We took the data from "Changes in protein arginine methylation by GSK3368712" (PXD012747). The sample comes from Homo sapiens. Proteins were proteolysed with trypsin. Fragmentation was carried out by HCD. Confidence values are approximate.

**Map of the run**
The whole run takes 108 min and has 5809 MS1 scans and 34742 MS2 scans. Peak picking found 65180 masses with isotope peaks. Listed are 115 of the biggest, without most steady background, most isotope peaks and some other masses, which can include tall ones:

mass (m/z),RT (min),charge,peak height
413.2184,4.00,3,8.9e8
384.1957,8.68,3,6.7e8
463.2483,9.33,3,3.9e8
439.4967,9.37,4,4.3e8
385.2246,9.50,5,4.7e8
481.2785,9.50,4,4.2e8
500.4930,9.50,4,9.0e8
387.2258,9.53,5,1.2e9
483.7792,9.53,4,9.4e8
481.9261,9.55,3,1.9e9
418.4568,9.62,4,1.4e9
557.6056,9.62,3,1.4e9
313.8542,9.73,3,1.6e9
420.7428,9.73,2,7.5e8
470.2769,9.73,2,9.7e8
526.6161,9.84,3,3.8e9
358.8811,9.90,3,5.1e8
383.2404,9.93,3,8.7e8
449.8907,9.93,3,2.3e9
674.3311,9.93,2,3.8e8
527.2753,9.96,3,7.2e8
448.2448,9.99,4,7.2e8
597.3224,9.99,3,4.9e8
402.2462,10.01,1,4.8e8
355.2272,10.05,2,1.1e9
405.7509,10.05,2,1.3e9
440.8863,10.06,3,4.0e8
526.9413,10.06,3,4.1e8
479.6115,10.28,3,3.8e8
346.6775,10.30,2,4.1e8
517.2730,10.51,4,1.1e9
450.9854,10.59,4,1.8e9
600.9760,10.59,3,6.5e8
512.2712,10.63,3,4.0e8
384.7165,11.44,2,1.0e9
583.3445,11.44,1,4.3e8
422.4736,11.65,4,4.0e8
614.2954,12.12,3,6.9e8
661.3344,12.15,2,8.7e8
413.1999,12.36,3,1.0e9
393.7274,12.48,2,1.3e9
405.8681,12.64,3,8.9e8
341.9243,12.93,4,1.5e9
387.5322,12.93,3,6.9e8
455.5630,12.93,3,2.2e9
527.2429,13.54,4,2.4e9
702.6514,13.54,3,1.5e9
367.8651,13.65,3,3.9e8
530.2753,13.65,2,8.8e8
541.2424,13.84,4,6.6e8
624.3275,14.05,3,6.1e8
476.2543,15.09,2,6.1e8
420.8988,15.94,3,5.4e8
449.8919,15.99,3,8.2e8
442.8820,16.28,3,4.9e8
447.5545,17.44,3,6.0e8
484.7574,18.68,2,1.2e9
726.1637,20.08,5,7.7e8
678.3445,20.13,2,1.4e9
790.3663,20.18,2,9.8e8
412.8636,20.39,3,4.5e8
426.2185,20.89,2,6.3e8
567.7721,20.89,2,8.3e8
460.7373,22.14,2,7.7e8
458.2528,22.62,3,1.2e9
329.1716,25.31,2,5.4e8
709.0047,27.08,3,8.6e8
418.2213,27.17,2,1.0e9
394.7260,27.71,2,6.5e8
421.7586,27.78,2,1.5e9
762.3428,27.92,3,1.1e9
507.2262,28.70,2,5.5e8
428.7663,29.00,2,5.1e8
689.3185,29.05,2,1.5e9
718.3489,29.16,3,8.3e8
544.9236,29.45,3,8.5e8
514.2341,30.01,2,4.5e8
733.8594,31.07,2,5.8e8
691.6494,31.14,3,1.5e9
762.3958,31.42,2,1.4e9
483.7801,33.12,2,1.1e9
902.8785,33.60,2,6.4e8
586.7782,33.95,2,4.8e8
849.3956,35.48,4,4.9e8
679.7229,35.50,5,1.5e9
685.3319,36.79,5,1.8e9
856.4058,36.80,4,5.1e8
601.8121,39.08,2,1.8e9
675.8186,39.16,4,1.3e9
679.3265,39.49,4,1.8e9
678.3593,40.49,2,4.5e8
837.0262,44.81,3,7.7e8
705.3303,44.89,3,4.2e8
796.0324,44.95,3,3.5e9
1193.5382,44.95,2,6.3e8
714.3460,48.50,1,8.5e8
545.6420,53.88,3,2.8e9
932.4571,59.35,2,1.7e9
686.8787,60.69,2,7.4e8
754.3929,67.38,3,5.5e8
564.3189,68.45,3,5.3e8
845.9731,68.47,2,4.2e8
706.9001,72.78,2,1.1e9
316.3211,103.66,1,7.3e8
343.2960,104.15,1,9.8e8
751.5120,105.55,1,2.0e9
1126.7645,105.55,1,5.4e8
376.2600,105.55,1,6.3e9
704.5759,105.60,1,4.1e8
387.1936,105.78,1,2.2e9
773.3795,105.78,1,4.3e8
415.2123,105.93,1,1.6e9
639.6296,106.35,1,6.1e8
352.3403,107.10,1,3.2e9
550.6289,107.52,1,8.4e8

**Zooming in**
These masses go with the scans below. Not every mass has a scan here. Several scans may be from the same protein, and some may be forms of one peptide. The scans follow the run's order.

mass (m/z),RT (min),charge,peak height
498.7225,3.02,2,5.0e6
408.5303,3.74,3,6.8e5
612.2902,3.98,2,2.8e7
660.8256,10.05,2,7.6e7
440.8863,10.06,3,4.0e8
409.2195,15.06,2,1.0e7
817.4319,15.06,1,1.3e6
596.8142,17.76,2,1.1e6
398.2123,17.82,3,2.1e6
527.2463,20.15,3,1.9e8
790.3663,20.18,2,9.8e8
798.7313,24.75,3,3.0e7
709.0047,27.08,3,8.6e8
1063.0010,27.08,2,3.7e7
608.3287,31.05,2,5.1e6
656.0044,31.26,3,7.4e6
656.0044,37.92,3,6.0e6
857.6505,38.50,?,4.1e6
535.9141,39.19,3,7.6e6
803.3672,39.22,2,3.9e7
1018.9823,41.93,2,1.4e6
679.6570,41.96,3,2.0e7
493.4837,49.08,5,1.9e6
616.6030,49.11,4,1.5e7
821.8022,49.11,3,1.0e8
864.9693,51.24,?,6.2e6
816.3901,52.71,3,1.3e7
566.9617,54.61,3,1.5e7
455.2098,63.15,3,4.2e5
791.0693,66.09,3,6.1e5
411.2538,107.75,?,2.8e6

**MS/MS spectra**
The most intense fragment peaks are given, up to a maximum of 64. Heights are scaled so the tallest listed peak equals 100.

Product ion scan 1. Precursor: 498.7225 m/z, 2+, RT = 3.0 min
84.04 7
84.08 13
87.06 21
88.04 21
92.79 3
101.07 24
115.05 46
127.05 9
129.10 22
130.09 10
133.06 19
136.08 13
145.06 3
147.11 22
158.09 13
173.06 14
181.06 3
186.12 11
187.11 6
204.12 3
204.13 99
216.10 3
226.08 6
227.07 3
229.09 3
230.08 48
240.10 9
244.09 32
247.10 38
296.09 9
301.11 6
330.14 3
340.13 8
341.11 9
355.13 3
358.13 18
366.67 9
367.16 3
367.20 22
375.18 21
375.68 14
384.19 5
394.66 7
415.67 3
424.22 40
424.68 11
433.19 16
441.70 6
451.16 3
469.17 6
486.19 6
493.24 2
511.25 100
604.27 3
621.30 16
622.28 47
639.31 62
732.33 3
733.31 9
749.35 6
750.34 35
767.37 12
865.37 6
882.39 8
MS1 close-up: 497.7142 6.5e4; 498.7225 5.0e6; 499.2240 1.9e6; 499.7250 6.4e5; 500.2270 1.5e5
Interpreted peaks:
84.04 → imm Q-NH3
84.08 → imm K-NH3
87.06 → a2
88.04 → imm D
101.07 → imm Q
115.05 → b2
127.05 → internal SG-H2O
129.10 → y1-H2O
130.09 → y1-NH3
136.08 → imm Y
145.06 → internal SG
147.11 → y1
173.06 → internal GD
186.12 → y2-H2O
187.11 → y2-NH3
204.13 → y2
216.10 → internal QS
230.08 → b3
244.09 → internal DQ
301.11 → internal GDQ
330.14 → a4
340.13 → b4-H2O
341.11 → b4-NH3
358.13 → b4
367.20 → y3
375.18 → y7-H2O^2
375.68 → y7-NH3^2
384.19 → y7^2
424.22 → y4
433.19 → y8-NH3^2
441.70 → y8^2
469.17 → b5-NH3
486.19 → b5
493.24 → y5-H2O
511.25 → y5
621.30 → y6-H2O
622.28 → y6-NH3
639.31 → y6
749.35 → y7-H2O
750.34 → y7-NH3
767.37 → y7
865.37 → y8-NH3
882.39 → y8
Candidate sequences:
  GGDQQSGYGK (99%)

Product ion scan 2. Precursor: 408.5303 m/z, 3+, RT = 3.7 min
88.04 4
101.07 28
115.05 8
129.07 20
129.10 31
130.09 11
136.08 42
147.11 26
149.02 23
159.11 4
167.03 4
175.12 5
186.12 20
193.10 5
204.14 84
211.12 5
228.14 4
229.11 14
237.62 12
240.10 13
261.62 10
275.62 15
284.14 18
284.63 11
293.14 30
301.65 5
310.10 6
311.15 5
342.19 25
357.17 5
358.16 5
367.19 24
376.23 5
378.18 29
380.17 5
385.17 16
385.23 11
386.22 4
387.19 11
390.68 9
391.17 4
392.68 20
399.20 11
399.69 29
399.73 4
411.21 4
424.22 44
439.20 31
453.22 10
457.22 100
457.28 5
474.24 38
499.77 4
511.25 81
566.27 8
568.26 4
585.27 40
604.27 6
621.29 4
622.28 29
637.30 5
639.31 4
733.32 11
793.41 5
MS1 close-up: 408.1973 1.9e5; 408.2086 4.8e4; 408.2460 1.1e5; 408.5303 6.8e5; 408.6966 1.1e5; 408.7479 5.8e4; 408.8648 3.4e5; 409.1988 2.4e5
Against scan 1, this peptide measures about 227.14 Da heavier. Recurring here: that scan's y1, y2, y3, y4, y5 and y6. Shifted by that mass: scan 1's b2 to 342.19 (b4 here), b3 to 457.22 (b5 here), b4 to 585.27 (b6 here).
Interpreted peaks:
88.04 → imm D
101.07 → imm Q
115.05 → internal GG
129.10 → y1-H2O
130.09 → y1-NH3
136.08 → imm Y
147.11 → y1
186.12 → y2-H2O
204.14 → y2
211.12 → b2-NH3
228.14 → b2
229.11 → b5^2
284.14 → b6-H2O^2
284.63 → b6-NH3^2
293.14 → b6^2
311.15 → y6-H2O^2
342.19 → b4
357.17 → b7^2
367.19 → y3
424.22 → y4
439.20 → b5-H2O
457.22 → b5
511.25 → y5
568.26 → b6-NH3
585.27 → b6
621.29 → y6-H2O
622.28 → y6-NH3
639.31 → y6
Candidate sequences:
  GR(me)GGDQQSGYGK (99%)

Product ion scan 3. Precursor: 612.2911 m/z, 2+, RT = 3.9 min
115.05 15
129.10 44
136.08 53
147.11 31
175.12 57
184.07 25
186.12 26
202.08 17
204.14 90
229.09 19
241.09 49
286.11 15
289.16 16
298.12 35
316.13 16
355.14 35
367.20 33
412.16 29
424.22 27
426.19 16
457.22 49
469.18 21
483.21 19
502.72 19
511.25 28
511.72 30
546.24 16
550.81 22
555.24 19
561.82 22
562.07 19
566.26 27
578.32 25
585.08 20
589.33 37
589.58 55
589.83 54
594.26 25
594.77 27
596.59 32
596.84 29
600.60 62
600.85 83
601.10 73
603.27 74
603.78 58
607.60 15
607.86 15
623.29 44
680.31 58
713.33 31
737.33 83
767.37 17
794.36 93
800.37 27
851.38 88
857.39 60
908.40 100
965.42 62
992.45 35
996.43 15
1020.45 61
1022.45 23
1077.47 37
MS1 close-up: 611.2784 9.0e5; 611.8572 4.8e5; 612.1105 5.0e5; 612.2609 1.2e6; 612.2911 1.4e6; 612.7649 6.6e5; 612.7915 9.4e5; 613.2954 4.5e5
The same neutral mass as scan 2, at another charge and at about the same time. The peaks in common include scan 2's b5, y1, y2, y3, y4 and y5.
Interpreted peaks:
129.10 → y1-H2O
136.08 → imm Y
147.11 → y1
186.12 → y2-H2O
204.14 → y2
367.20 → y3
424.22 → y4
457.22 → b5
511.25 → y5
603.78 → precursor-NH3^2
713.33 → b7
767.37 → y7
800.37 → b8
857.39 → b9
992.45 → a10
996.43 → y10
1020.45 → b10
1077.47 → b11
Candidate sequences:
  GR(me)GGDQQSGYGK (99%)

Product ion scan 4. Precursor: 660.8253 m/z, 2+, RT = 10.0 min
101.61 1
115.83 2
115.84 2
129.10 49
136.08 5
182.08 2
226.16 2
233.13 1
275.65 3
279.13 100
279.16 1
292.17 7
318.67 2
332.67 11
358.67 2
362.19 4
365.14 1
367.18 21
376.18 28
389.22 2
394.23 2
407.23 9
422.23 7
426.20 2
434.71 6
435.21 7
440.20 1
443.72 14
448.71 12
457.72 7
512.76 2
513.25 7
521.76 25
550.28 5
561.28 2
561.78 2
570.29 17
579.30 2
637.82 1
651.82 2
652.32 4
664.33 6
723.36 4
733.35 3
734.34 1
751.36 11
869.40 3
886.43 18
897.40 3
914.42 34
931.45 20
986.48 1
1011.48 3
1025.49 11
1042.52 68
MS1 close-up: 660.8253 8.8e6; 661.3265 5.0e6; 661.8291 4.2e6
Interpreted peaks:
136.08 → imm Y
182.08 → y1
226.16 → internal KP
275.65 → b5^2
279.13 → y2
292.17 → internal YK
332.67 → b6^2
365.14 → internal NSY
367.18 → b7-H2O^2
376.18 → b7^2
389.22 → y3-H2O
394.23 → a4
407.23 → y3
422.23 → b4
448.71 → b8-H2O^2
457.72 → b8^2
512.76 → b9-H2O^2
513.25 → b9-NH3^2
521.76 → b9^2
550.28 → b5
561.28 → b10-H2O^2
561.78 → b10-NH3^2
570.29 → y4
651.82 → precursor-H2O^2
652.32 → precursor-NH3^2
664.33 → b6
723.36 → a7
733.35 → b7-H2O
751.36 → b7
886.43 → a8
897.40 → b8-NH3
914.42 → b8
1025.49 → b9-NH3
1042.52 → b9
Candidate sequences:
  R(me)GGHQNSYKPY (99%)

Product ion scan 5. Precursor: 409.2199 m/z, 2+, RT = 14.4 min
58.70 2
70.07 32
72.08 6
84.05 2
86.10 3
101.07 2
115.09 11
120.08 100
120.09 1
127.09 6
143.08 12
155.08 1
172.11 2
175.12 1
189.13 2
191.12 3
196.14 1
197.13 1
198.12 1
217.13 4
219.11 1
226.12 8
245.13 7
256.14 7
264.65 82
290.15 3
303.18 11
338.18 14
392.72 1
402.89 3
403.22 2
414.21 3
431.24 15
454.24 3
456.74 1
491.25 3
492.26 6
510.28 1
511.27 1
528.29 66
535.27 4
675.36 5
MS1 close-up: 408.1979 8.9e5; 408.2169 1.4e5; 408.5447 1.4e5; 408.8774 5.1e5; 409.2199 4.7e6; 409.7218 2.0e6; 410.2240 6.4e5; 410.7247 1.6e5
Interpreted peaks:
70.07 → imm P
84.05 → imm Q-NH3
101.07 → imm Q
115.09 → a2
120.08 → imm F
143.08 → b2
172.11 → y1-NH3
189.13 → y1
191.12 → internal AF-CO
198.12 → internal PQ-CO
217.13 → internal FP-CO
219.11 → internal AF
226.12 → internal PQ
245.13 → internal FP
256.14 → y5-NH3^2
264.65 → y5^2
290.15 → b3
303.18 → y3
338.18 → y6^2
414.21 → y4-NH3
431.24 → y4
528.29 → y5
675.36 → y6
Candidate sequences:
  AAFPQGGR(me) (99%)

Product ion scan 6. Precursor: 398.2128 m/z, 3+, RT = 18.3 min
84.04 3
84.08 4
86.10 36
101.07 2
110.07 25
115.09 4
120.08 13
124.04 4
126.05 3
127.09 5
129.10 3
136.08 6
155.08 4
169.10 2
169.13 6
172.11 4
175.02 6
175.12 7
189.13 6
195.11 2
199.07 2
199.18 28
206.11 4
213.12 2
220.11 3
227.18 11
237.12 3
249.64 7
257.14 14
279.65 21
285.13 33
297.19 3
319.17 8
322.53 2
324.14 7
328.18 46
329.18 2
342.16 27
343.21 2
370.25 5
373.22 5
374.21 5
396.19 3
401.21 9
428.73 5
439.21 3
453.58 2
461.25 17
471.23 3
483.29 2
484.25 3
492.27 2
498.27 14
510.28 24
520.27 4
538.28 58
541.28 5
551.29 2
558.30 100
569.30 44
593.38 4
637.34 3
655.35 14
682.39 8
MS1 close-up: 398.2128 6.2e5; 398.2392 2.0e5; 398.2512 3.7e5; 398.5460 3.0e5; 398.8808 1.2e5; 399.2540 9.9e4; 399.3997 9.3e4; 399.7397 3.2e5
Interpreted peaks:
84.04 → imm Q-NH3
101.07 → imm Q
110.07 → imm H
120.08 → imm F
127.09 → internal GP-CO
155.08 → internal GP
172.11 → y1-NH3
189.13 → y1
195.11 → internal PP
220.11 → b4^2
257.14 → a2
279.65 → y5^2
285.13 → b2
319.17 → y6-H2O^2
324.14 → b3-H2O
328.18 → y6^2
342.16 → b3
374.21 → y3
439.21 → b4
461.25 → y4
510.28 → a5
520.27 → b5-H2O
538.28 → b5
558.30 → y5
637.34 → y6-H2O
655.35 → y6
Candidate sequences:
  HFGPVPPSQGR(me) (99%)

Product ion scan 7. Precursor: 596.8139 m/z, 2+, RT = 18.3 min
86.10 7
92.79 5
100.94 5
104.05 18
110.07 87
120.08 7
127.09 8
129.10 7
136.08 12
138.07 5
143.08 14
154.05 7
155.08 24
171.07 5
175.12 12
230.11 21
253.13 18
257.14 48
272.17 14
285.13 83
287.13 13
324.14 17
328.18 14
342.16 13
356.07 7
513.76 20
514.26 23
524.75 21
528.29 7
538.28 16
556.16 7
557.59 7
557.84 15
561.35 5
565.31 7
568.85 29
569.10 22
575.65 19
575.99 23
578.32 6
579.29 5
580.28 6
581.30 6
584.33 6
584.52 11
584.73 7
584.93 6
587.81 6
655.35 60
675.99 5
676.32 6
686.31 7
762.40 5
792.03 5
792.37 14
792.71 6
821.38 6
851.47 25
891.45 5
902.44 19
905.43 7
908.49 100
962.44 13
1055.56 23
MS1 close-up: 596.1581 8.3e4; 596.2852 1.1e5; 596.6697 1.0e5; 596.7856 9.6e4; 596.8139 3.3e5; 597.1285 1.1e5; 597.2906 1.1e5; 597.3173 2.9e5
The same neutral mass as scan 6, in a different charge state and at about the same time. Shared peaks include that scan's b2, b3, b5, y6 and y6^2.
Interpreted peaks:
110.07 → imm H
120.08 → imm F
127.09 → internal GP-CO
155.08 → internal GP
257.14 → a2
285.13 → b2
324.14 → b3-H2O
328.18 → y6^2
342.16 → b3
528.29 → y10^2
538.28 → b5
587.81 → precursor-H2O^2
655.35 → y6
851.47 → y8
908.49 → y9
1055.56 → y10
Candidate sequences:
  HFGPVPPSQGR(me) (90%)

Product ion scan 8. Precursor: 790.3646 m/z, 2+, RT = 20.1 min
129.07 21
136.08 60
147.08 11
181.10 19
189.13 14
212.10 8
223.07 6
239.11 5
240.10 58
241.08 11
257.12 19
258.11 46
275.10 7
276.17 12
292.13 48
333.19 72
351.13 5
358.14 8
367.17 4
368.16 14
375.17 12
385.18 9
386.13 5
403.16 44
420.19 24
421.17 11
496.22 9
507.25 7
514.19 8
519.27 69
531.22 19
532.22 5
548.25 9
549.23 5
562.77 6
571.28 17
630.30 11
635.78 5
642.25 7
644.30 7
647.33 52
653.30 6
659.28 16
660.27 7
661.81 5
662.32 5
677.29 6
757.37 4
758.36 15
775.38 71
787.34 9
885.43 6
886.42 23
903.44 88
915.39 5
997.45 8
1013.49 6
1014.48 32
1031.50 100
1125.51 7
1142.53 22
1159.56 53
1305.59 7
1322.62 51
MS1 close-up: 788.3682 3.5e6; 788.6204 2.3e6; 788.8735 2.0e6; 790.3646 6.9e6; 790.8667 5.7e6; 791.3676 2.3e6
Interpreted peaks:
136.08 → imm Y
189.13 → y1
240.10 → b2-H2O
241.08 → b2-NH3
257.12 → internal QQ
258.11 → b2
276.17 → y2
292.13 → internal QY
333.19 → y3
385.18 → internal QQQ
403.16 → b3-H2O
420.19 → internal QYQ
421.17 → b3
507.25 → y8-H2O^2
519.27 → y4
531.22 → b4-H2O
548.25 → internal QYQQ
549.23 → b4
571.28 → y9-H2O^2
630.30 → y5-NH3
647.33 → y5
653.30 → y10-NH3^2
659.28 → b5-H2O
661.81 → y10^2
662.32 → y10^2 M+1
677.29 → b5
757.37 → y6-H2O
758.36 → y6-NH3
775.38 → y6
787.34 → b6-H2O
885.43 → y7-H2O
886.42 → y7-NH3
903.44 → y7
915.39 → b7-H2O
1013.49 → y8-H2O
1014.48 → y8-NH3
1031.50 → y8
1142.53 → y9-NH3
1159.56 → y9
1305.59 → y10-NH3
1322.62 → y10
Candidate sequences:
  EQYQQQQQWGSR(me) (99%)

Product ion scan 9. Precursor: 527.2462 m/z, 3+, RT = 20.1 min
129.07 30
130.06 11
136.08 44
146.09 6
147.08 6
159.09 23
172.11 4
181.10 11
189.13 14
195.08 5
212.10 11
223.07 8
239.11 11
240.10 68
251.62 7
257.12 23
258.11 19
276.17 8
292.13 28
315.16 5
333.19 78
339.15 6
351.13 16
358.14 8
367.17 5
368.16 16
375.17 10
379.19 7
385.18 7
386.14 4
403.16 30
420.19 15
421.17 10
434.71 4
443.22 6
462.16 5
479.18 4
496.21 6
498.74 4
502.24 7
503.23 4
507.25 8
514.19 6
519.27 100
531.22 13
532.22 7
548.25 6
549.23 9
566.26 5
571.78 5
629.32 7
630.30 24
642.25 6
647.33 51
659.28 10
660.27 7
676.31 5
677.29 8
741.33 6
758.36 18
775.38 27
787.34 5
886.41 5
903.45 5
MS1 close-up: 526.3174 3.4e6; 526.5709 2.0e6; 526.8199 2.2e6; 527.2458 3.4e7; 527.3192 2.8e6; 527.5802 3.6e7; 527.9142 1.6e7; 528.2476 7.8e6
The same neutral mass as scan 8, in a different charge state and at about the same time. The peaks in common include that scan's b5, y1, y2, y3, y4, y5, y6 and y7.
Interpreted peaks:
136.08 → imm Y
159.09 → imm W
172.11 → y1-NH3
189.13 → y1
240.10 → b2-H2O
251.62 → y4-NH3^2
257.12 → internal QQ
258.11 → b2
276.17 → y2
292.13 → internal QY
315.16 → y5-H2O^2
333.19 → y3
379.19 → y6-H2O^2
385.18 → internal QQQ
403.16 → b3-H2O
420.19 → internal QYQ
421.17 → b3
443.22 → y7-H2O^2
502.24 → y4-NH3
507.25 → y8-H2O^2
519.27 → y4
531.22 → b4-H2O
548.25 → internal QYQQ
549.23 → b4
629.32 → y5-H2O
630.30 → y5-NH3
647.33 → y5
659.28 → b5-H2O
677.29 → b5
758.36 → y6-NH3
775.38 → y6
787.34 → b6-H2O
886.41 → y7-NH3
903.45 → y7
Candidate sequences:
  EQYQQQQQWGSR(me) (99%)

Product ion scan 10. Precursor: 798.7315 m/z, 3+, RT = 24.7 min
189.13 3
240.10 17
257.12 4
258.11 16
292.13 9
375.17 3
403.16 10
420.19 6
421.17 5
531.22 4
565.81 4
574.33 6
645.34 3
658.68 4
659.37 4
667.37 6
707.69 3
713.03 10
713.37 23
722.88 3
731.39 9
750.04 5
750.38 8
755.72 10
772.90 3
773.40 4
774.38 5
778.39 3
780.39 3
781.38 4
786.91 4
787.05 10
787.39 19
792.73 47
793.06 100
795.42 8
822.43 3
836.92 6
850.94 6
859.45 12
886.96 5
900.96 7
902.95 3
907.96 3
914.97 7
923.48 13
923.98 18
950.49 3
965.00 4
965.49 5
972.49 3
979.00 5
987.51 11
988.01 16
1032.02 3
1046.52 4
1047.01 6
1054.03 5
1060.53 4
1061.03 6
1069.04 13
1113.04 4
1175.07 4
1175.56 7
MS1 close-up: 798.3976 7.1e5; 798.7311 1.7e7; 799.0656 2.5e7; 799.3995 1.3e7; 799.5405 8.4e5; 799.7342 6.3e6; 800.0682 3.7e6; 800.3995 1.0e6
Interpreted peaks:
240.10 → b2-H2O
257.12 → internal QQ
258.11 → b2
292.13 → internal QY
403.16 → b3-H2O
420.19 → internal QYQ
421.17 → b3
531.22 → b4-H2O
565.81 → y11-NH3^2
574.33 → y11^2
658.68 → y17^3
667.37 → y12^2
713.03 → y18^3
713.37 → y18^3 M+1
722.88 → y13-NH3^2
731.39 → y13^2
755.72 → y19^3
786.91 → y14-NH3^2
792.73 → precursor-H2O^3
793.06 → precursor-NH3^3
795.42 → y14^2
850.94 → y15-NH3^2
859.45 → y15^2
914.97 → y16-NH3^2
923.48 → y16^2
923.98 → y16^2 M+1
979.00 → y17-NH3^2
987.51 → y17^2
988.01 → y17^2 M+1
1060.53 → y18-NH3^2
1061.03 → y18-NH3^2 M+1
1069.04 → y18^2
Candidate sequences:
  EQYQQQQQWGSR(me2)GGFAGR(me2)AR (30%)
  another sequence or form (70%)

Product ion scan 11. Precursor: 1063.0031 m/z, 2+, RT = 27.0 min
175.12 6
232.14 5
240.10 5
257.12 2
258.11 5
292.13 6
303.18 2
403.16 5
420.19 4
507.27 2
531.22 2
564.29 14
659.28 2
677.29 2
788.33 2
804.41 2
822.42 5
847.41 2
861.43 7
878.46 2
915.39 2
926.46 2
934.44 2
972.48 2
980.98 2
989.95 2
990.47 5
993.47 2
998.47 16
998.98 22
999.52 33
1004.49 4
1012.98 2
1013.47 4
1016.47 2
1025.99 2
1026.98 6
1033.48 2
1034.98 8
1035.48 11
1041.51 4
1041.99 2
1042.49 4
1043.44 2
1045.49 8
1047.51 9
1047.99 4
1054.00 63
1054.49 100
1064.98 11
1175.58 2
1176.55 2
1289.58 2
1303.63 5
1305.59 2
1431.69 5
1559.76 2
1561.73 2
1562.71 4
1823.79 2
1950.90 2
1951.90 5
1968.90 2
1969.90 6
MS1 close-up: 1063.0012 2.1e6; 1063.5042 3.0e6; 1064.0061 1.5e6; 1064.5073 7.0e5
Compared with scan 9, the neutral mass is about 545.27 Da heavier. Shared peaks include scan 9's b2 and b5. Shifted by that mass: that scan's y3 to 878.46 (y9 here).
Interpreted peaks:
175.12 → y1
232.14 → y2
240.10 → b2-H2O
257.12 → internal QQ
258.11 → b2
292.13 → internal QY
303.18 → y3
403.16 → b3-H2O
420.19 → internal QYQ
507.27 → y5
531.22 → b4-H2O
564.29 → y6
659.28 → b5-H2O
677.29 → b5
788.33 → b6-NH3
804.41 → y8-NH3
861.43 → y9-NH3
878.46 → y9
915.39 → b7-H2O
934.44 → y16^2
989.95 → y17-NH3^2
998.47 → y17^2
998.98 → y17^2 M+1
1043.44 → b8-H2O
1047.51 → y10-NH3
1054.00 → precursor-H2O^2
1054.49 → precursor-NH3^2
1175.58 → y11-NH3
1303.63 → y12-NH3
1431.69 → y13-NH3
1559.76 → y14-NH3
1561.73 → b12
1950.90 → b17
1951.90 → b17 M+1
Candidate sequences:
  EQYQQQQQWGSR(me)GGFAGR (99%)

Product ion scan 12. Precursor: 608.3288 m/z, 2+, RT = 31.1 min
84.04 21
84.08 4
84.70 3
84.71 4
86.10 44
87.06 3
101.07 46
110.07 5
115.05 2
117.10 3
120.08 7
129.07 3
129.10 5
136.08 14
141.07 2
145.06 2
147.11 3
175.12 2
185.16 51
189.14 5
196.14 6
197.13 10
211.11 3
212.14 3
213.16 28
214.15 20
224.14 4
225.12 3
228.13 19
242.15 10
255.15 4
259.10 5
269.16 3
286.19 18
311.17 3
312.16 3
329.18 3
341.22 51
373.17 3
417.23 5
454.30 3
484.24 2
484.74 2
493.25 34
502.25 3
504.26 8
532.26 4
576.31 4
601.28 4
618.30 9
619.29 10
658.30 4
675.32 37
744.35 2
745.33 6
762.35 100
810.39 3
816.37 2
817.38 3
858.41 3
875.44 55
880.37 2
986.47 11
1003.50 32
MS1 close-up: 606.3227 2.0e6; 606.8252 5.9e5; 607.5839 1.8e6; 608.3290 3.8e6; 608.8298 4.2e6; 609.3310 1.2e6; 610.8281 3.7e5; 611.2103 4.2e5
Interpreted peaks:
84.04 → imm Q-NH3
86.10 → imm L/I
87.06 → imm N
101.07 → imm Q
145.06 → internal SG
185.16 → a2
189.14 → y1
213.16 → b2
214.15 → internal QI-CO
228.13 → internal VQ
242.15 → internal QI
259.10 → internal SGN
269.16 → y2-NH3
286.19 → y2
311.17 → internal QIS-H2O
329.18 → internal QIS
341.22 → b3
373.17 → y7-NH3^2
417.23 → y3
454.30 → b4
493.25 → y9-H2O^2
502.25 → y9^2
504.26 → y4
601.28 → y5-NH3
618.30 → y5
658.30 → y6-NH3
675.32 → y6
744.35 → y7-H2O
745.33 → y7-NH3
762.35 → y7
858.41 → y8-NH3
875.44 → y8
986.47 → y9-NH3
1003.50 → y9
Candidate sequences:
  IVQISGNSMPR(me) (99%)

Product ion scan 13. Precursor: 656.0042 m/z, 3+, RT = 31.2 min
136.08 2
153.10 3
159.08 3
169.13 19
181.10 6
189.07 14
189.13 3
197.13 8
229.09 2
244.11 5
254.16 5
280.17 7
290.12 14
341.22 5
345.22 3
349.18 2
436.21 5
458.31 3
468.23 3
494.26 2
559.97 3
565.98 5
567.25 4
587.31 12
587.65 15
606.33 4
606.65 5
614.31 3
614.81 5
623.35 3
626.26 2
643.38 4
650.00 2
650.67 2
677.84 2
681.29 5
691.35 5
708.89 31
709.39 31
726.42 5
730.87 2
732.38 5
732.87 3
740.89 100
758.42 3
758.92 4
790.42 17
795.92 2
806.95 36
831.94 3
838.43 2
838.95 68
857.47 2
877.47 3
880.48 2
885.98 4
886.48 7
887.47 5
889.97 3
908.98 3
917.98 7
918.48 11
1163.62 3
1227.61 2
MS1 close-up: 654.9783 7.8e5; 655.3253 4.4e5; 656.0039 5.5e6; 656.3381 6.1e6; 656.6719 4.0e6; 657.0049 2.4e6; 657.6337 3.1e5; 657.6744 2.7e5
Interpreted peaks:
159.08 → internal GT
169.13 → internal PV-CO
189.07 → b2
189.13 → y1
197.13 → internal PV
254.16 → internal PR
290.12 → b3
345.22 → y3
458.31 → y4
468.23 → b5-H2O
614.31 → y11^2
614.81 → y11^2 M+1
643.38 → y6
650.00 → precursor-H2O^3
691.35 → internal PRPPQD
708.89 → y13-CH4SO^2
709.39 → y13-CH4SO^2 M+1
726.42 → y7-CH4SO
740.89 → y13^2
790.42 → y7
806.95 → y15-CH4SO^2
838.95 → y15^2
885.98 → y17-CH4SO^2
886.48 → y17-CH4SO^2 M+1
908.98 → y17-H2O^2
917.98 → y17^2
918.48 → y17^2 M+1
1163.62 → y11-CH4SO
1227.61 → y11
Candidate sequences:
  MGTPVPRPPQDM(ox)GQIGVR(me) (99%)

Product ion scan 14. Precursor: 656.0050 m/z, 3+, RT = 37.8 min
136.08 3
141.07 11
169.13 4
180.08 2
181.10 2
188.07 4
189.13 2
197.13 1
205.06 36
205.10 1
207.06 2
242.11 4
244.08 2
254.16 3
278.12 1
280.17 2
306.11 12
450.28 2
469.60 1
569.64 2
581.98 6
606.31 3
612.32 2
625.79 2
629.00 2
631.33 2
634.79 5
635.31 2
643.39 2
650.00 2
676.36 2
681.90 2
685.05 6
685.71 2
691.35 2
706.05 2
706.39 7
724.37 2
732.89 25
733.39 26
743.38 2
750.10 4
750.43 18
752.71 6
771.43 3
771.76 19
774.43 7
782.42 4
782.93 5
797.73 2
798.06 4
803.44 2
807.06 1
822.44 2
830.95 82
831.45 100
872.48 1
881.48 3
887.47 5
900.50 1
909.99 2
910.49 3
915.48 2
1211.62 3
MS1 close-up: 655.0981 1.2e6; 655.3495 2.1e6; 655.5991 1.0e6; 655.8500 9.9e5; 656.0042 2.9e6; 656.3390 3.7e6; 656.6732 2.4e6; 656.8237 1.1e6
Interpreted peaks:
141.07 → b2-CH4SO
189.13 → y1
205.06 → b2
242.11 → b3-CH4SO
278.12 → a3
306.11 → b3
450.28 → internal PVPR
606.31 → y11^2
643.39 → y6
650.00 → precursor-H2O^3
691.35 → internal PRPPQD
724.37 → y13-NH3^2
732.89 → y13^2
733.39 → y13^2 M+1
774.43 → y7
782.42 → y14^2
782.93 → y14^2 M+1
822.44 → y15-NH3^2
830.95 → y15^2
831.45 → y15^2 M+1
872.48 → y16-H2O^2
881.48 → y16^2
909.99 → y17^2
910.49 → y17^2 M+1
1211.62 → y11
Candidate sequences:
  M(ox)GTPVPRPPQDMGQIGVR(me) (99%)

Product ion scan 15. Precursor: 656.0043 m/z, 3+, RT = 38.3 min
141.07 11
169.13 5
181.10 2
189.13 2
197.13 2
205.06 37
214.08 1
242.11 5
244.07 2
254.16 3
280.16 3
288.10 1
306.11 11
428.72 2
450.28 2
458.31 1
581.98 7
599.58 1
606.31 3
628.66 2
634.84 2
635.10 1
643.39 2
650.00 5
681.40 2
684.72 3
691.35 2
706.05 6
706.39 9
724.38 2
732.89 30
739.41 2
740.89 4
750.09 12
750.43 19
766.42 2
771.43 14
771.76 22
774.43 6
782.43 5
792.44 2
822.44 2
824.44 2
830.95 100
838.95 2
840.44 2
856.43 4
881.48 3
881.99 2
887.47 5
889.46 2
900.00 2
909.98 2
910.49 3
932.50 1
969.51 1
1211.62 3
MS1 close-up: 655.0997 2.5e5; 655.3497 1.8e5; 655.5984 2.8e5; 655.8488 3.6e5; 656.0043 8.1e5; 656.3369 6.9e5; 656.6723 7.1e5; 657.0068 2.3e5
Same precursor as scan 13, but 7 min later. A modification may sit on another residue here, which would move the fragments between the two sites. Shared peaks include that scan's y1, y4 and y6.
Interpreted peaks:
141.07 → b2-CH4SO
169.13 → internal PV-CO
189.13 → y1
197.13 → internal PV
205.06 → b2
242.11 → b3-CH4SO
254.16 → internal PR
288.10 → b3-H2O
306.11 → b3
450.28 → internal PVPR
458.31 → y4
606.31 → y11^2
643.39 → y6
650.00 → precursor-H2O^3
691.35 → internal PRPPQD
724.38 → y13-NH3^2
732.89 → y13^2
774.43 → y7
782.43 → y14^2
822.44 → y15-NH3^2
830.95 → y15^2
881.48 → y16^2
889.46 → y8
909.98 → y17^2
910.49 → y17^2 M+1
1211.62 → y11
Candidate sequences:
  M(ox)GTPVPRPPQDMGQIGVR(me) (99%)

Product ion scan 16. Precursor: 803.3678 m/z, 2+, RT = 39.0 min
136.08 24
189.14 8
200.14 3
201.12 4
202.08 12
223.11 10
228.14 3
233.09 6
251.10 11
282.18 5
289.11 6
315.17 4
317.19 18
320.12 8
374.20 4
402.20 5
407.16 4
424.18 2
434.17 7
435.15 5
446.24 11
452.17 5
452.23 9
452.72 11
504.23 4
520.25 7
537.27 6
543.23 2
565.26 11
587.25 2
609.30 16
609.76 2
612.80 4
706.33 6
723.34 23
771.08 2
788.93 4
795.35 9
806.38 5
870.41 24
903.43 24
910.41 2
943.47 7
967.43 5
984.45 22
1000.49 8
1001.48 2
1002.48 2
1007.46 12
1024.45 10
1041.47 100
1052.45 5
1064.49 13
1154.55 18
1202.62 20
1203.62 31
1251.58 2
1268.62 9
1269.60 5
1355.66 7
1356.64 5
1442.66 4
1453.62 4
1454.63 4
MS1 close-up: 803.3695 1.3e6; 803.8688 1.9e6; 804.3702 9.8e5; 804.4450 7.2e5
Interpreted peaks:
136.08 → imm Y
189.14 → y1
200.14 → internal NL-CO
202.08 → internal SN
223.11 → a2
228.14 → internal NL
233.09 → b2-H2O
251.10 → b2
289.11 → internal SSN
315.17 → internal SNL
317.19 → y2
320.12 → b3-H2O
402.20 → internal SSNL
407.16 → internal NYE
424.18 → a4
434.17 → b4-H2O
435.15 → b4-NH3
446.24 → y3
452.17 → b4
537.27 → a5
565.26 → b5
609.30 → y4
723.34 → y5
870.41 → y6
967.43 → y7-NH3
984.45 → y7
1024.45 → y8-NH3
1041.47 → y8
1154.55 → y9
1251.58 → y10-NH3
1442.66 → y12
Candidate sequences:
  YSSNLGNFNYEQR(me) (99%)

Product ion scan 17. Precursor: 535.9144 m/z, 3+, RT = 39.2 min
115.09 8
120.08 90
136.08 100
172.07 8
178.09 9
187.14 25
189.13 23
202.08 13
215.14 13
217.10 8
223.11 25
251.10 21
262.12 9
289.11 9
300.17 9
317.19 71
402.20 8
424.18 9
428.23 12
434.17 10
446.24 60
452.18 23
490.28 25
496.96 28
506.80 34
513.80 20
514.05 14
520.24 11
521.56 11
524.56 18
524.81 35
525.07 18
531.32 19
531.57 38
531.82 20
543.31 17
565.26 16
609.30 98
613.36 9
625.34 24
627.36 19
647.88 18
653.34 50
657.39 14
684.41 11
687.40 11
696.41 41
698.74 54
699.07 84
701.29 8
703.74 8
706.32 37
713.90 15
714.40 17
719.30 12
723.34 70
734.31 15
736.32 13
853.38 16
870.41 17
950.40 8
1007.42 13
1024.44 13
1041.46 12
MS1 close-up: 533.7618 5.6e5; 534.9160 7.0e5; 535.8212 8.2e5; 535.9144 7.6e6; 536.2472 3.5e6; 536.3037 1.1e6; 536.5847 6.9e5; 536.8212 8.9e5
The same neutral mass as scan 16, in a different charge state and at about the same time. Shared peaks include that scan's b4, b5, y1, y2, y3, y4, y5 and y6.
Interpreted peaks:
120.08 → imm F
136.08 → imm Y
172.07 → internal GN
189.13 → y1
202.08 → internal SN
223.11 → a2
251.10 → b2
262.12 → internal NF
289.11 → internal SSN
300.17 → y2-NH3
317.19 → y2
402.20 → internal SSNL
424.18 → a4
428.23 → y3-H2O
434.17 → b4-H2O
446.24 → y3
452.18 → b4
565.26 → b5
609.30 → y4
706.32 → y5-NH3
719.30 → b7-NH3
723.34 → y5
736.32 → b7
853.38 → y6-NH3
870.41 → y6
1024.44 → y8-NH3
Candidate sequences:
  YSSNLGNFNYEQR(me) (99%)

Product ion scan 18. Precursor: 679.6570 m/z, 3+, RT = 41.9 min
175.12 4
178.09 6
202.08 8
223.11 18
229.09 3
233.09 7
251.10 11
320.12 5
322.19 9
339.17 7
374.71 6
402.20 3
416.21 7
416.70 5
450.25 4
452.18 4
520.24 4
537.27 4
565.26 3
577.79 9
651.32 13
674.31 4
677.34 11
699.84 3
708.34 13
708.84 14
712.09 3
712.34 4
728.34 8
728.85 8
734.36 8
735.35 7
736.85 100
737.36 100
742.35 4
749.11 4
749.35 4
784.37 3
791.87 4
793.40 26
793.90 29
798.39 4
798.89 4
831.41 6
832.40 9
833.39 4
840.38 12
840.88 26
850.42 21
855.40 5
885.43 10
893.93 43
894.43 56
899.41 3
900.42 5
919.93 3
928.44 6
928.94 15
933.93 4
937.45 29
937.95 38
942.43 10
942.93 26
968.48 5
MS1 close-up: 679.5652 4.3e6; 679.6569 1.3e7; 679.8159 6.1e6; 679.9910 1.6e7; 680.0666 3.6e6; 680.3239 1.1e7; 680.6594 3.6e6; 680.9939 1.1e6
Compared with scan 17, the neutral mass is about 431.23 Da heavier. Recurring here: that scan's b2, b4 and b5.
Interpreted peaks:
175.12 → y1
202.08 → internal SN
223.11 → a2
233.09 → b2-H2O
251.10 → b2
320.12 → b3-H2O
322.19 → y2
374.71 → y6^2
402.20 → internal SSNL
450.25 → y4
452.18 → b4
537.27 → a5
565.26 → b5
577.79 → y9^2
651.32 → y10^2
699.84 → y11-NH3^2
708.34 → y11^2
708.84 → y11^2 M+1
728.34 → y12-NH3^2
728.85 → y12-NH3^2 M+1
736.85 → y12^2
737.36 → y12^2 M+1
793.40 → y13^2
793.90 → y13^2 M+1
850.42 → y14^2
885.43 → y15-NH3^2
893.93 → y15^2
894.43 → y15^2 M+1
928.44 → y16-H2O^2
928.94 → y16-NH3^2
937.45 → y16^2
937.95 → y16^2 M+1
Candidate sequences:
  YSSNLGNFNYEQR(me)GAFR (99%)

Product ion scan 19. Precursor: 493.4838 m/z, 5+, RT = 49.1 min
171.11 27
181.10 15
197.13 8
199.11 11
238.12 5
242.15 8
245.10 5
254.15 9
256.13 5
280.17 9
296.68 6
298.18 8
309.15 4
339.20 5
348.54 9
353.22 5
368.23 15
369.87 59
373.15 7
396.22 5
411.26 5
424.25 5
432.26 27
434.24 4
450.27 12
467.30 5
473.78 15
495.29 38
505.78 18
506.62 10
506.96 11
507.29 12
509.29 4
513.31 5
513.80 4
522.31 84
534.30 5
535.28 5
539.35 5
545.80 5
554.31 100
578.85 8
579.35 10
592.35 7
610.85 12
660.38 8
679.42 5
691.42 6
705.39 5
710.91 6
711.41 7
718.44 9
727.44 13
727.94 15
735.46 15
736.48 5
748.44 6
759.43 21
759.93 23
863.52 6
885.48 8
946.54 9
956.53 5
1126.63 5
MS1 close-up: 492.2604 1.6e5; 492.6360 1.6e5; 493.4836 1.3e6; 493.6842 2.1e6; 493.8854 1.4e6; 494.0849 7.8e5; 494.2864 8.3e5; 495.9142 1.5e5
Interpreted peaks:
171.11 → b2
181.10 → internal PT-H2O
197.13 → internal PV
199.11 → internal PT
238.12 → internal GPT-H2O
242.15 → b3
245.10 → internal PM(ox)
254.15 → internal PVG
256.13 → internal GPT
280.17 → internal PTV-H2O
298.18 → internal PTV
339.20 → b4
353.22 → internal VGPV
368.23 → y6^2
369.87 → y10^3
373.15 → internal PM(ox)GA
411.26 → internal PTVL
432.26 → y8^2
450.27 → internal PVGPV
473.78 → y9-CH4SO^2
495.29 → b6
505.78 → y9^2
506.62 → y14^3
506.96 → y14^3 M+1
507.29 → internal PVGPVG
522.31 → y10-CH4SO^2
545.80 → y10-NH3^2
554.31 → y10^2
578.85 → y11-CH4SO^2
579.35 → y11-CH4SO^2 M+1
592.35 → b7
610.85 → y11^2
660.38 → y12^2
691.42 → b8
710.91 → y13^2
711.41 → y13^2 M+1
718.44 → y6-NH3
727.44 → y14-CH4SO^2
727.94 → y14-CH4SO^2 M+1
735.46 → y6
748.44 → b9
759.43 → y14^2
759.93 → y14^2 M+1
863.52 → y8
946.54 → b11
1126.63 → b13-H2O
Candidate sequences:
  VAAPVGPVGPTPTVLPM(ox)GAPVPR(me)PR (90%)
  VAAPVGPVGPTPTVLPM(ox)GAPVPRPR(me) (10%)
The peaks do not settle the modification site.

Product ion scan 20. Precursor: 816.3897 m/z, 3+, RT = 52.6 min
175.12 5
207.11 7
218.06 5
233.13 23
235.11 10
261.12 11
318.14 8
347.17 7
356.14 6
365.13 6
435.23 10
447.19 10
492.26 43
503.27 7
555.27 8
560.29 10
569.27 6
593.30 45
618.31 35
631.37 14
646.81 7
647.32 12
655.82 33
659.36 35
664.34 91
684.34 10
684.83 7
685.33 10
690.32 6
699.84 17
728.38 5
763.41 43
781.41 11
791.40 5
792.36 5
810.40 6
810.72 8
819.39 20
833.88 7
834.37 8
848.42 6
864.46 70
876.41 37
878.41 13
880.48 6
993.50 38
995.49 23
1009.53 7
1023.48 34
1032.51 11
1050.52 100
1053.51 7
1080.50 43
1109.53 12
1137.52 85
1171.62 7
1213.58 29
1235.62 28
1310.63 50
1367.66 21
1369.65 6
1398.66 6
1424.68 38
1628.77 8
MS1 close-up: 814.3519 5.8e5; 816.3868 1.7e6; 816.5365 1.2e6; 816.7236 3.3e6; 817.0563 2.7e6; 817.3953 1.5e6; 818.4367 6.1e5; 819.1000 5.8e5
Interpreted peaks:
175.12 → y1
218.06 → internal C(cam)G
233.13 → internal PY-CO
261.12 → internal PY
318.14 → internal GPY
365.13 → internal C(cam)GF
435.23 → y3
447.19 → internal PYGE
492.26 → y4
503.27 → b5
560.29 → b6
569.27 → b12^2
593.30 → y5
631.37 → a7
646.81 → y12-H2O^2
647.32 → y6-NH3
655.82 → y12^2
659.36 → b7
664.34 → y6
684.34 → y13^2
690.32 → b14-H2O^2
763.41 → y7
791.40 → a8
792.36 → b16^2
810.72 → precursor-NH3^3
819.39 → b8
834.37 → b17-NH3^2
848.42 → a9
864.46 → y8
876.41 → b9
993.50 → y9
995.49 → a10
1023.48 → b10
1032.51 → y10-H2O
1050.52 → y10
1080.50 → b11
1109.53 → a12
1137.52 → b12
1213.58 → y11
1310.63 → y12
1367.66 → y13
1424.68 → y14
1628.77 → y16
Candidate sequences:
  GR(me)GFAGVC(cam)GFGGPYGETVATGPYR (99%)

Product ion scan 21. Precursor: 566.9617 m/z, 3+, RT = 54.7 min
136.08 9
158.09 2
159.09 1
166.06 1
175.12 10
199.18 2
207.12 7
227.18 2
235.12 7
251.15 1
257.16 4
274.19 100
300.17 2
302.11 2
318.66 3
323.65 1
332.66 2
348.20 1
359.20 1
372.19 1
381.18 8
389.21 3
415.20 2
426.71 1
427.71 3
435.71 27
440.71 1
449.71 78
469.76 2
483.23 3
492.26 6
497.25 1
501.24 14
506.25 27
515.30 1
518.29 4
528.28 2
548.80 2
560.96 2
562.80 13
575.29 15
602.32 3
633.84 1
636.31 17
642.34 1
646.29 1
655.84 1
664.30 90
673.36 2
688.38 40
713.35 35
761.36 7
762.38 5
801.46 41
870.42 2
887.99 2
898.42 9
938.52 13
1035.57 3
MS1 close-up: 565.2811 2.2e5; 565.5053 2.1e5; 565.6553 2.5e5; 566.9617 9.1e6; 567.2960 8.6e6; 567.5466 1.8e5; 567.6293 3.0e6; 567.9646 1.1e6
Interpreted peaks:
136.08 → imm Y
158.09 → y1-NH3
159.09 → imm W
175.12 → y1
199.18 → internal LL-CO
207.12 → internal PH-CO
227.18 → internal LL
235.12 → internal PH
251.15 → internal HL
257.16 → y2-NH3
274.19 → y2
300.17 → b2
302.11 → internal WD
323.65 → b6-H2O^2
332.66 → b6^2
348.20 → internal PHL
372.19 → y3-NH3
381.18 → b7^2
389.21 → y3
415.20 → internal LWD
440.71 → b8-H2O^2
449.71 → b8^2
469.76 → y7^2
483.23 → b5-H2O
497.25 → b9-H2O^2
501.24 → b5
506.25 → b9^2
518.29 → y8^2
528.28 → internal LLWD
560.96 → precursor-H2O^3
562.80 → b10^2
575.29 → y4
636.31 → a6
655.84 → b11^2
664.30 → b6
688.38 → y5
713.35 → b12^2
761.36 → b7
801.46 → y6
870.42 → a8
898.42 → b8
938.52 → y7
1035.57 → y8
Candidate sequences:
  (ac)-SR(me)GGSYPHLLWDVR (99%)

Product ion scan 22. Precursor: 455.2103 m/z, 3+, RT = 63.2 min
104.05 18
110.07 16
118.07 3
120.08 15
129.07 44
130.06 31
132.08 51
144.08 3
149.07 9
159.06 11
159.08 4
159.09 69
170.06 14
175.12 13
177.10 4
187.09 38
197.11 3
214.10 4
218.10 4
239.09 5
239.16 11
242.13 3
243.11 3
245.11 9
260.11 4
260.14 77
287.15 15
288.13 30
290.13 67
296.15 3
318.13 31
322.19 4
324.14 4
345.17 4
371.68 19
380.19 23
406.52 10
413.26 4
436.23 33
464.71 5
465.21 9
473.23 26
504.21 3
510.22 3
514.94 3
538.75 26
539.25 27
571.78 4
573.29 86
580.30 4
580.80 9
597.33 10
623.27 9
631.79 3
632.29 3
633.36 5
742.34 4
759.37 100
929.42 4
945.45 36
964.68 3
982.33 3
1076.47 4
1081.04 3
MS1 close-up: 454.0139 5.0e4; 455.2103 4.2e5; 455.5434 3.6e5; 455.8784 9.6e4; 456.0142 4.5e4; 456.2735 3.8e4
Interpreted peaks:
104.05 → imm M
110.07 → imm H
120.08 → imm F
159.09 → imm W
175.12 → y1
260.14 → a2
287.15 → y4^2
288.13 → b2
290.13 → internal WM-CO
296.15 → internal WH-CO
318.13 → internal WM
322.19 → y2
324.14 → internal WH
371.68 → y5-NH3^2
380.19 → y5^2
436.23 → y3
464.71 → y6-NH3^2
473.23 → y6^2
504.21 → internal WMW
510.22 → internal WWH
538.75 → y7^2
539.25 → y7^2 M+1
573.29 → y4
623.27 → y8-NH3^2
631.79 → y8^2
632.29 → y8^2 M+1
742.34 → y5-NH3
759.37 → y5
945.45 → y6
Candidate sequences:
  TWMWWHNFR (99%)

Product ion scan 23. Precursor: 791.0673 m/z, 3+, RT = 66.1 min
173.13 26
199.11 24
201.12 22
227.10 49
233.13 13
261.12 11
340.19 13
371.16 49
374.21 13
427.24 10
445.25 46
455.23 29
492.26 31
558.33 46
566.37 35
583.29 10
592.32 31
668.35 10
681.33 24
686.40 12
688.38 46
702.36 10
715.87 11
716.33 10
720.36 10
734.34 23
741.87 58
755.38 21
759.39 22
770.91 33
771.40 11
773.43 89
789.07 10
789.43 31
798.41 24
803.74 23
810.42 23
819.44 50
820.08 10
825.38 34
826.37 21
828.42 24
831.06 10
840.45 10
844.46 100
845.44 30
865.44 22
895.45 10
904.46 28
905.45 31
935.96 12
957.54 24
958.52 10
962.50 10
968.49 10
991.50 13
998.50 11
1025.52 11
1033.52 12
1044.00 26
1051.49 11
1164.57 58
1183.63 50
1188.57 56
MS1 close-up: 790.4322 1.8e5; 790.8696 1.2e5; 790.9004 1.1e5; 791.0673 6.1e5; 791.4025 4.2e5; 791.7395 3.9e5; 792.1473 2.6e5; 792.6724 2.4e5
Interpreted peaks:
340.19 → internal PEI
371.16 → internal PTGD
374.21 → y3
445.25 → y4
455.23 → internal PPPY
558.33 → y5
592.32 → y11^2
681.33 → internal PPPYPE
686.40 → y6
716.33 → b7-H2O
734.34 → b7
770.91 → y14^2
773.43 → y7
810.42 → y15-H2O^2
819.44 → y15^2
844.46 → y8
905.45 → y17^2
957.54 → y9
1183.63 → y11
1188.57 → b11
Candidate sequences:
  YSIPTGDPPPYPEIASQLAQGR(me) (99%)

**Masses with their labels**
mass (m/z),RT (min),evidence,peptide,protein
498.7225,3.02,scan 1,GGDQQSGYGK,a variant or close relative of HNRNPD
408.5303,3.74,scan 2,GR(me)GGDQQSGYGK,a variant or close relative of HNRNPD
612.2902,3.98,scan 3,GR(me)GGDQQSGYGK,a variant or close relative of HNRNPD
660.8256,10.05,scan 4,R(me)GGHQNSYKPY,HNRNPD
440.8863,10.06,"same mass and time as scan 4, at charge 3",R(me)GGHQNSYKPY,HNRNPD
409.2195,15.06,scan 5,AAFPQGGR(me),CPSF6 (or a close relative)
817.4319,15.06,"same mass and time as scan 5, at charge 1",AAFPQGGR(me),CPSF6 (or a close relative)
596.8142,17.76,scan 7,HFGPVPPSQGR(me),FAM120A
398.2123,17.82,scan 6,HFGPVPPSQGR(me),FAM120A
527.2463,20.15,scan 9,EQYQQQQQWGSR(me),HNRNPD
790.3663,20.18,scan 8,EQYQQQQQWGSR(me),HNRNPD
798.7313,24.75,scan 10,EQYQQQQQWGSR(me2)GGFAGR(me2)AR (only a guess),"HNRNPD, if the peptide is right"
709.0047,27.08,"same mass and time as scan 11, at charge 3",EQYQQQQQWGSR(me)GGFAGR,HNRNPD
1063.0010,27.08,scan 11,EQYQQQQQWGSR(me)GGFAGR,HNRNPD
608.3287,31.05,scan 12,IVQISGNSMPR(me),SLTM
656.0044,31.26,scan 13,MGTPVPRPPQDM(ox)GQIGVR(me),SF3B2
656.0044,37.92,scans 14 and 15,M(ox)GTPVPRPPQDMGQIGVR(me),SF3B2
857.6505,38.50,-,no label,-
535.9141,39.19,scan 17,YSSNLGNFNYEQR(me),API5
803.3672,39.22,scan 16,YSSNLGNFNYEQR(me),API5
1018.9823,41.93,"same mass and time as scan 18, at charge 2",YSSNLGNFNYEQR(me)GAFR,API5
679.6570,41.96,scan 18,YSSNLGNFNYEQR(me)GAFR,API5
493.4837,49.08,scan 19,VAAPVGPVGPTPTVLPM(ox)GAPVPR(me)PR (site uncertain),SF3B2
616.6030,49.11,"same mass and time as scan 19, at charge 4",VAAPVGPVGPTPTVLPM(ox)GAPVPR(me)PR (site uncertain),SF3B2
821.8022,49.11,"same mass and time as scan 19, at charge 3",VAAPVGPVGPTPTVLPM(ox)GAPVPR(me)PR (site uncertain),SF3B2
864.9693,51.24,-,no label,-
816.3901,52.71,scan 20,GR(me)GFAGVC(cam)GFGGPYGETVATGPYR,FAM120A
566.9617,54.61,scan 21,(ac)-SR(me)GGSYPHLLWDVR,DCAF6
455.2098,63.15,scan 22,TWMWWHNFR,PRMT5
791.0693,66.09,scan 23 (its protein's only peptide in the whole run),YSIPTGDPPPYPEIASQLAQGR(me),TULP4 (rests on one peptide)
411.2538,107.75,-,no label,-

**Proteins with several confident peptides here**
- Scans 1, 2, 3, 4, 8, 9 and 11: 5 peptides of Heterogeneous nuclear ribonucleoprotein D0 (HNRNPD, Q14103) or of its close relatives. Scan 10 may belong here too.
- Scans 6, 7 and 20: 2 peptides of Constitutive coactivator of PPAR-gamma-like protein 1 (FAM120A, Q9NZB2). These scans cover residues 874-908 of its 1118 residues.
- Scans 13, 14, 15 and 19: 2 peptides of Splicing factor 3B subunit 2 (SF3B2, Q13435). These scans cover residues 199-216 and 223-247 of its 895 residues.
- Scans 16, 17 and 18: 2 peptides of Apoptosis inhibitor 5 (API5, Q9BZZ5). These scans cover residues 488-504 of its 524 residues.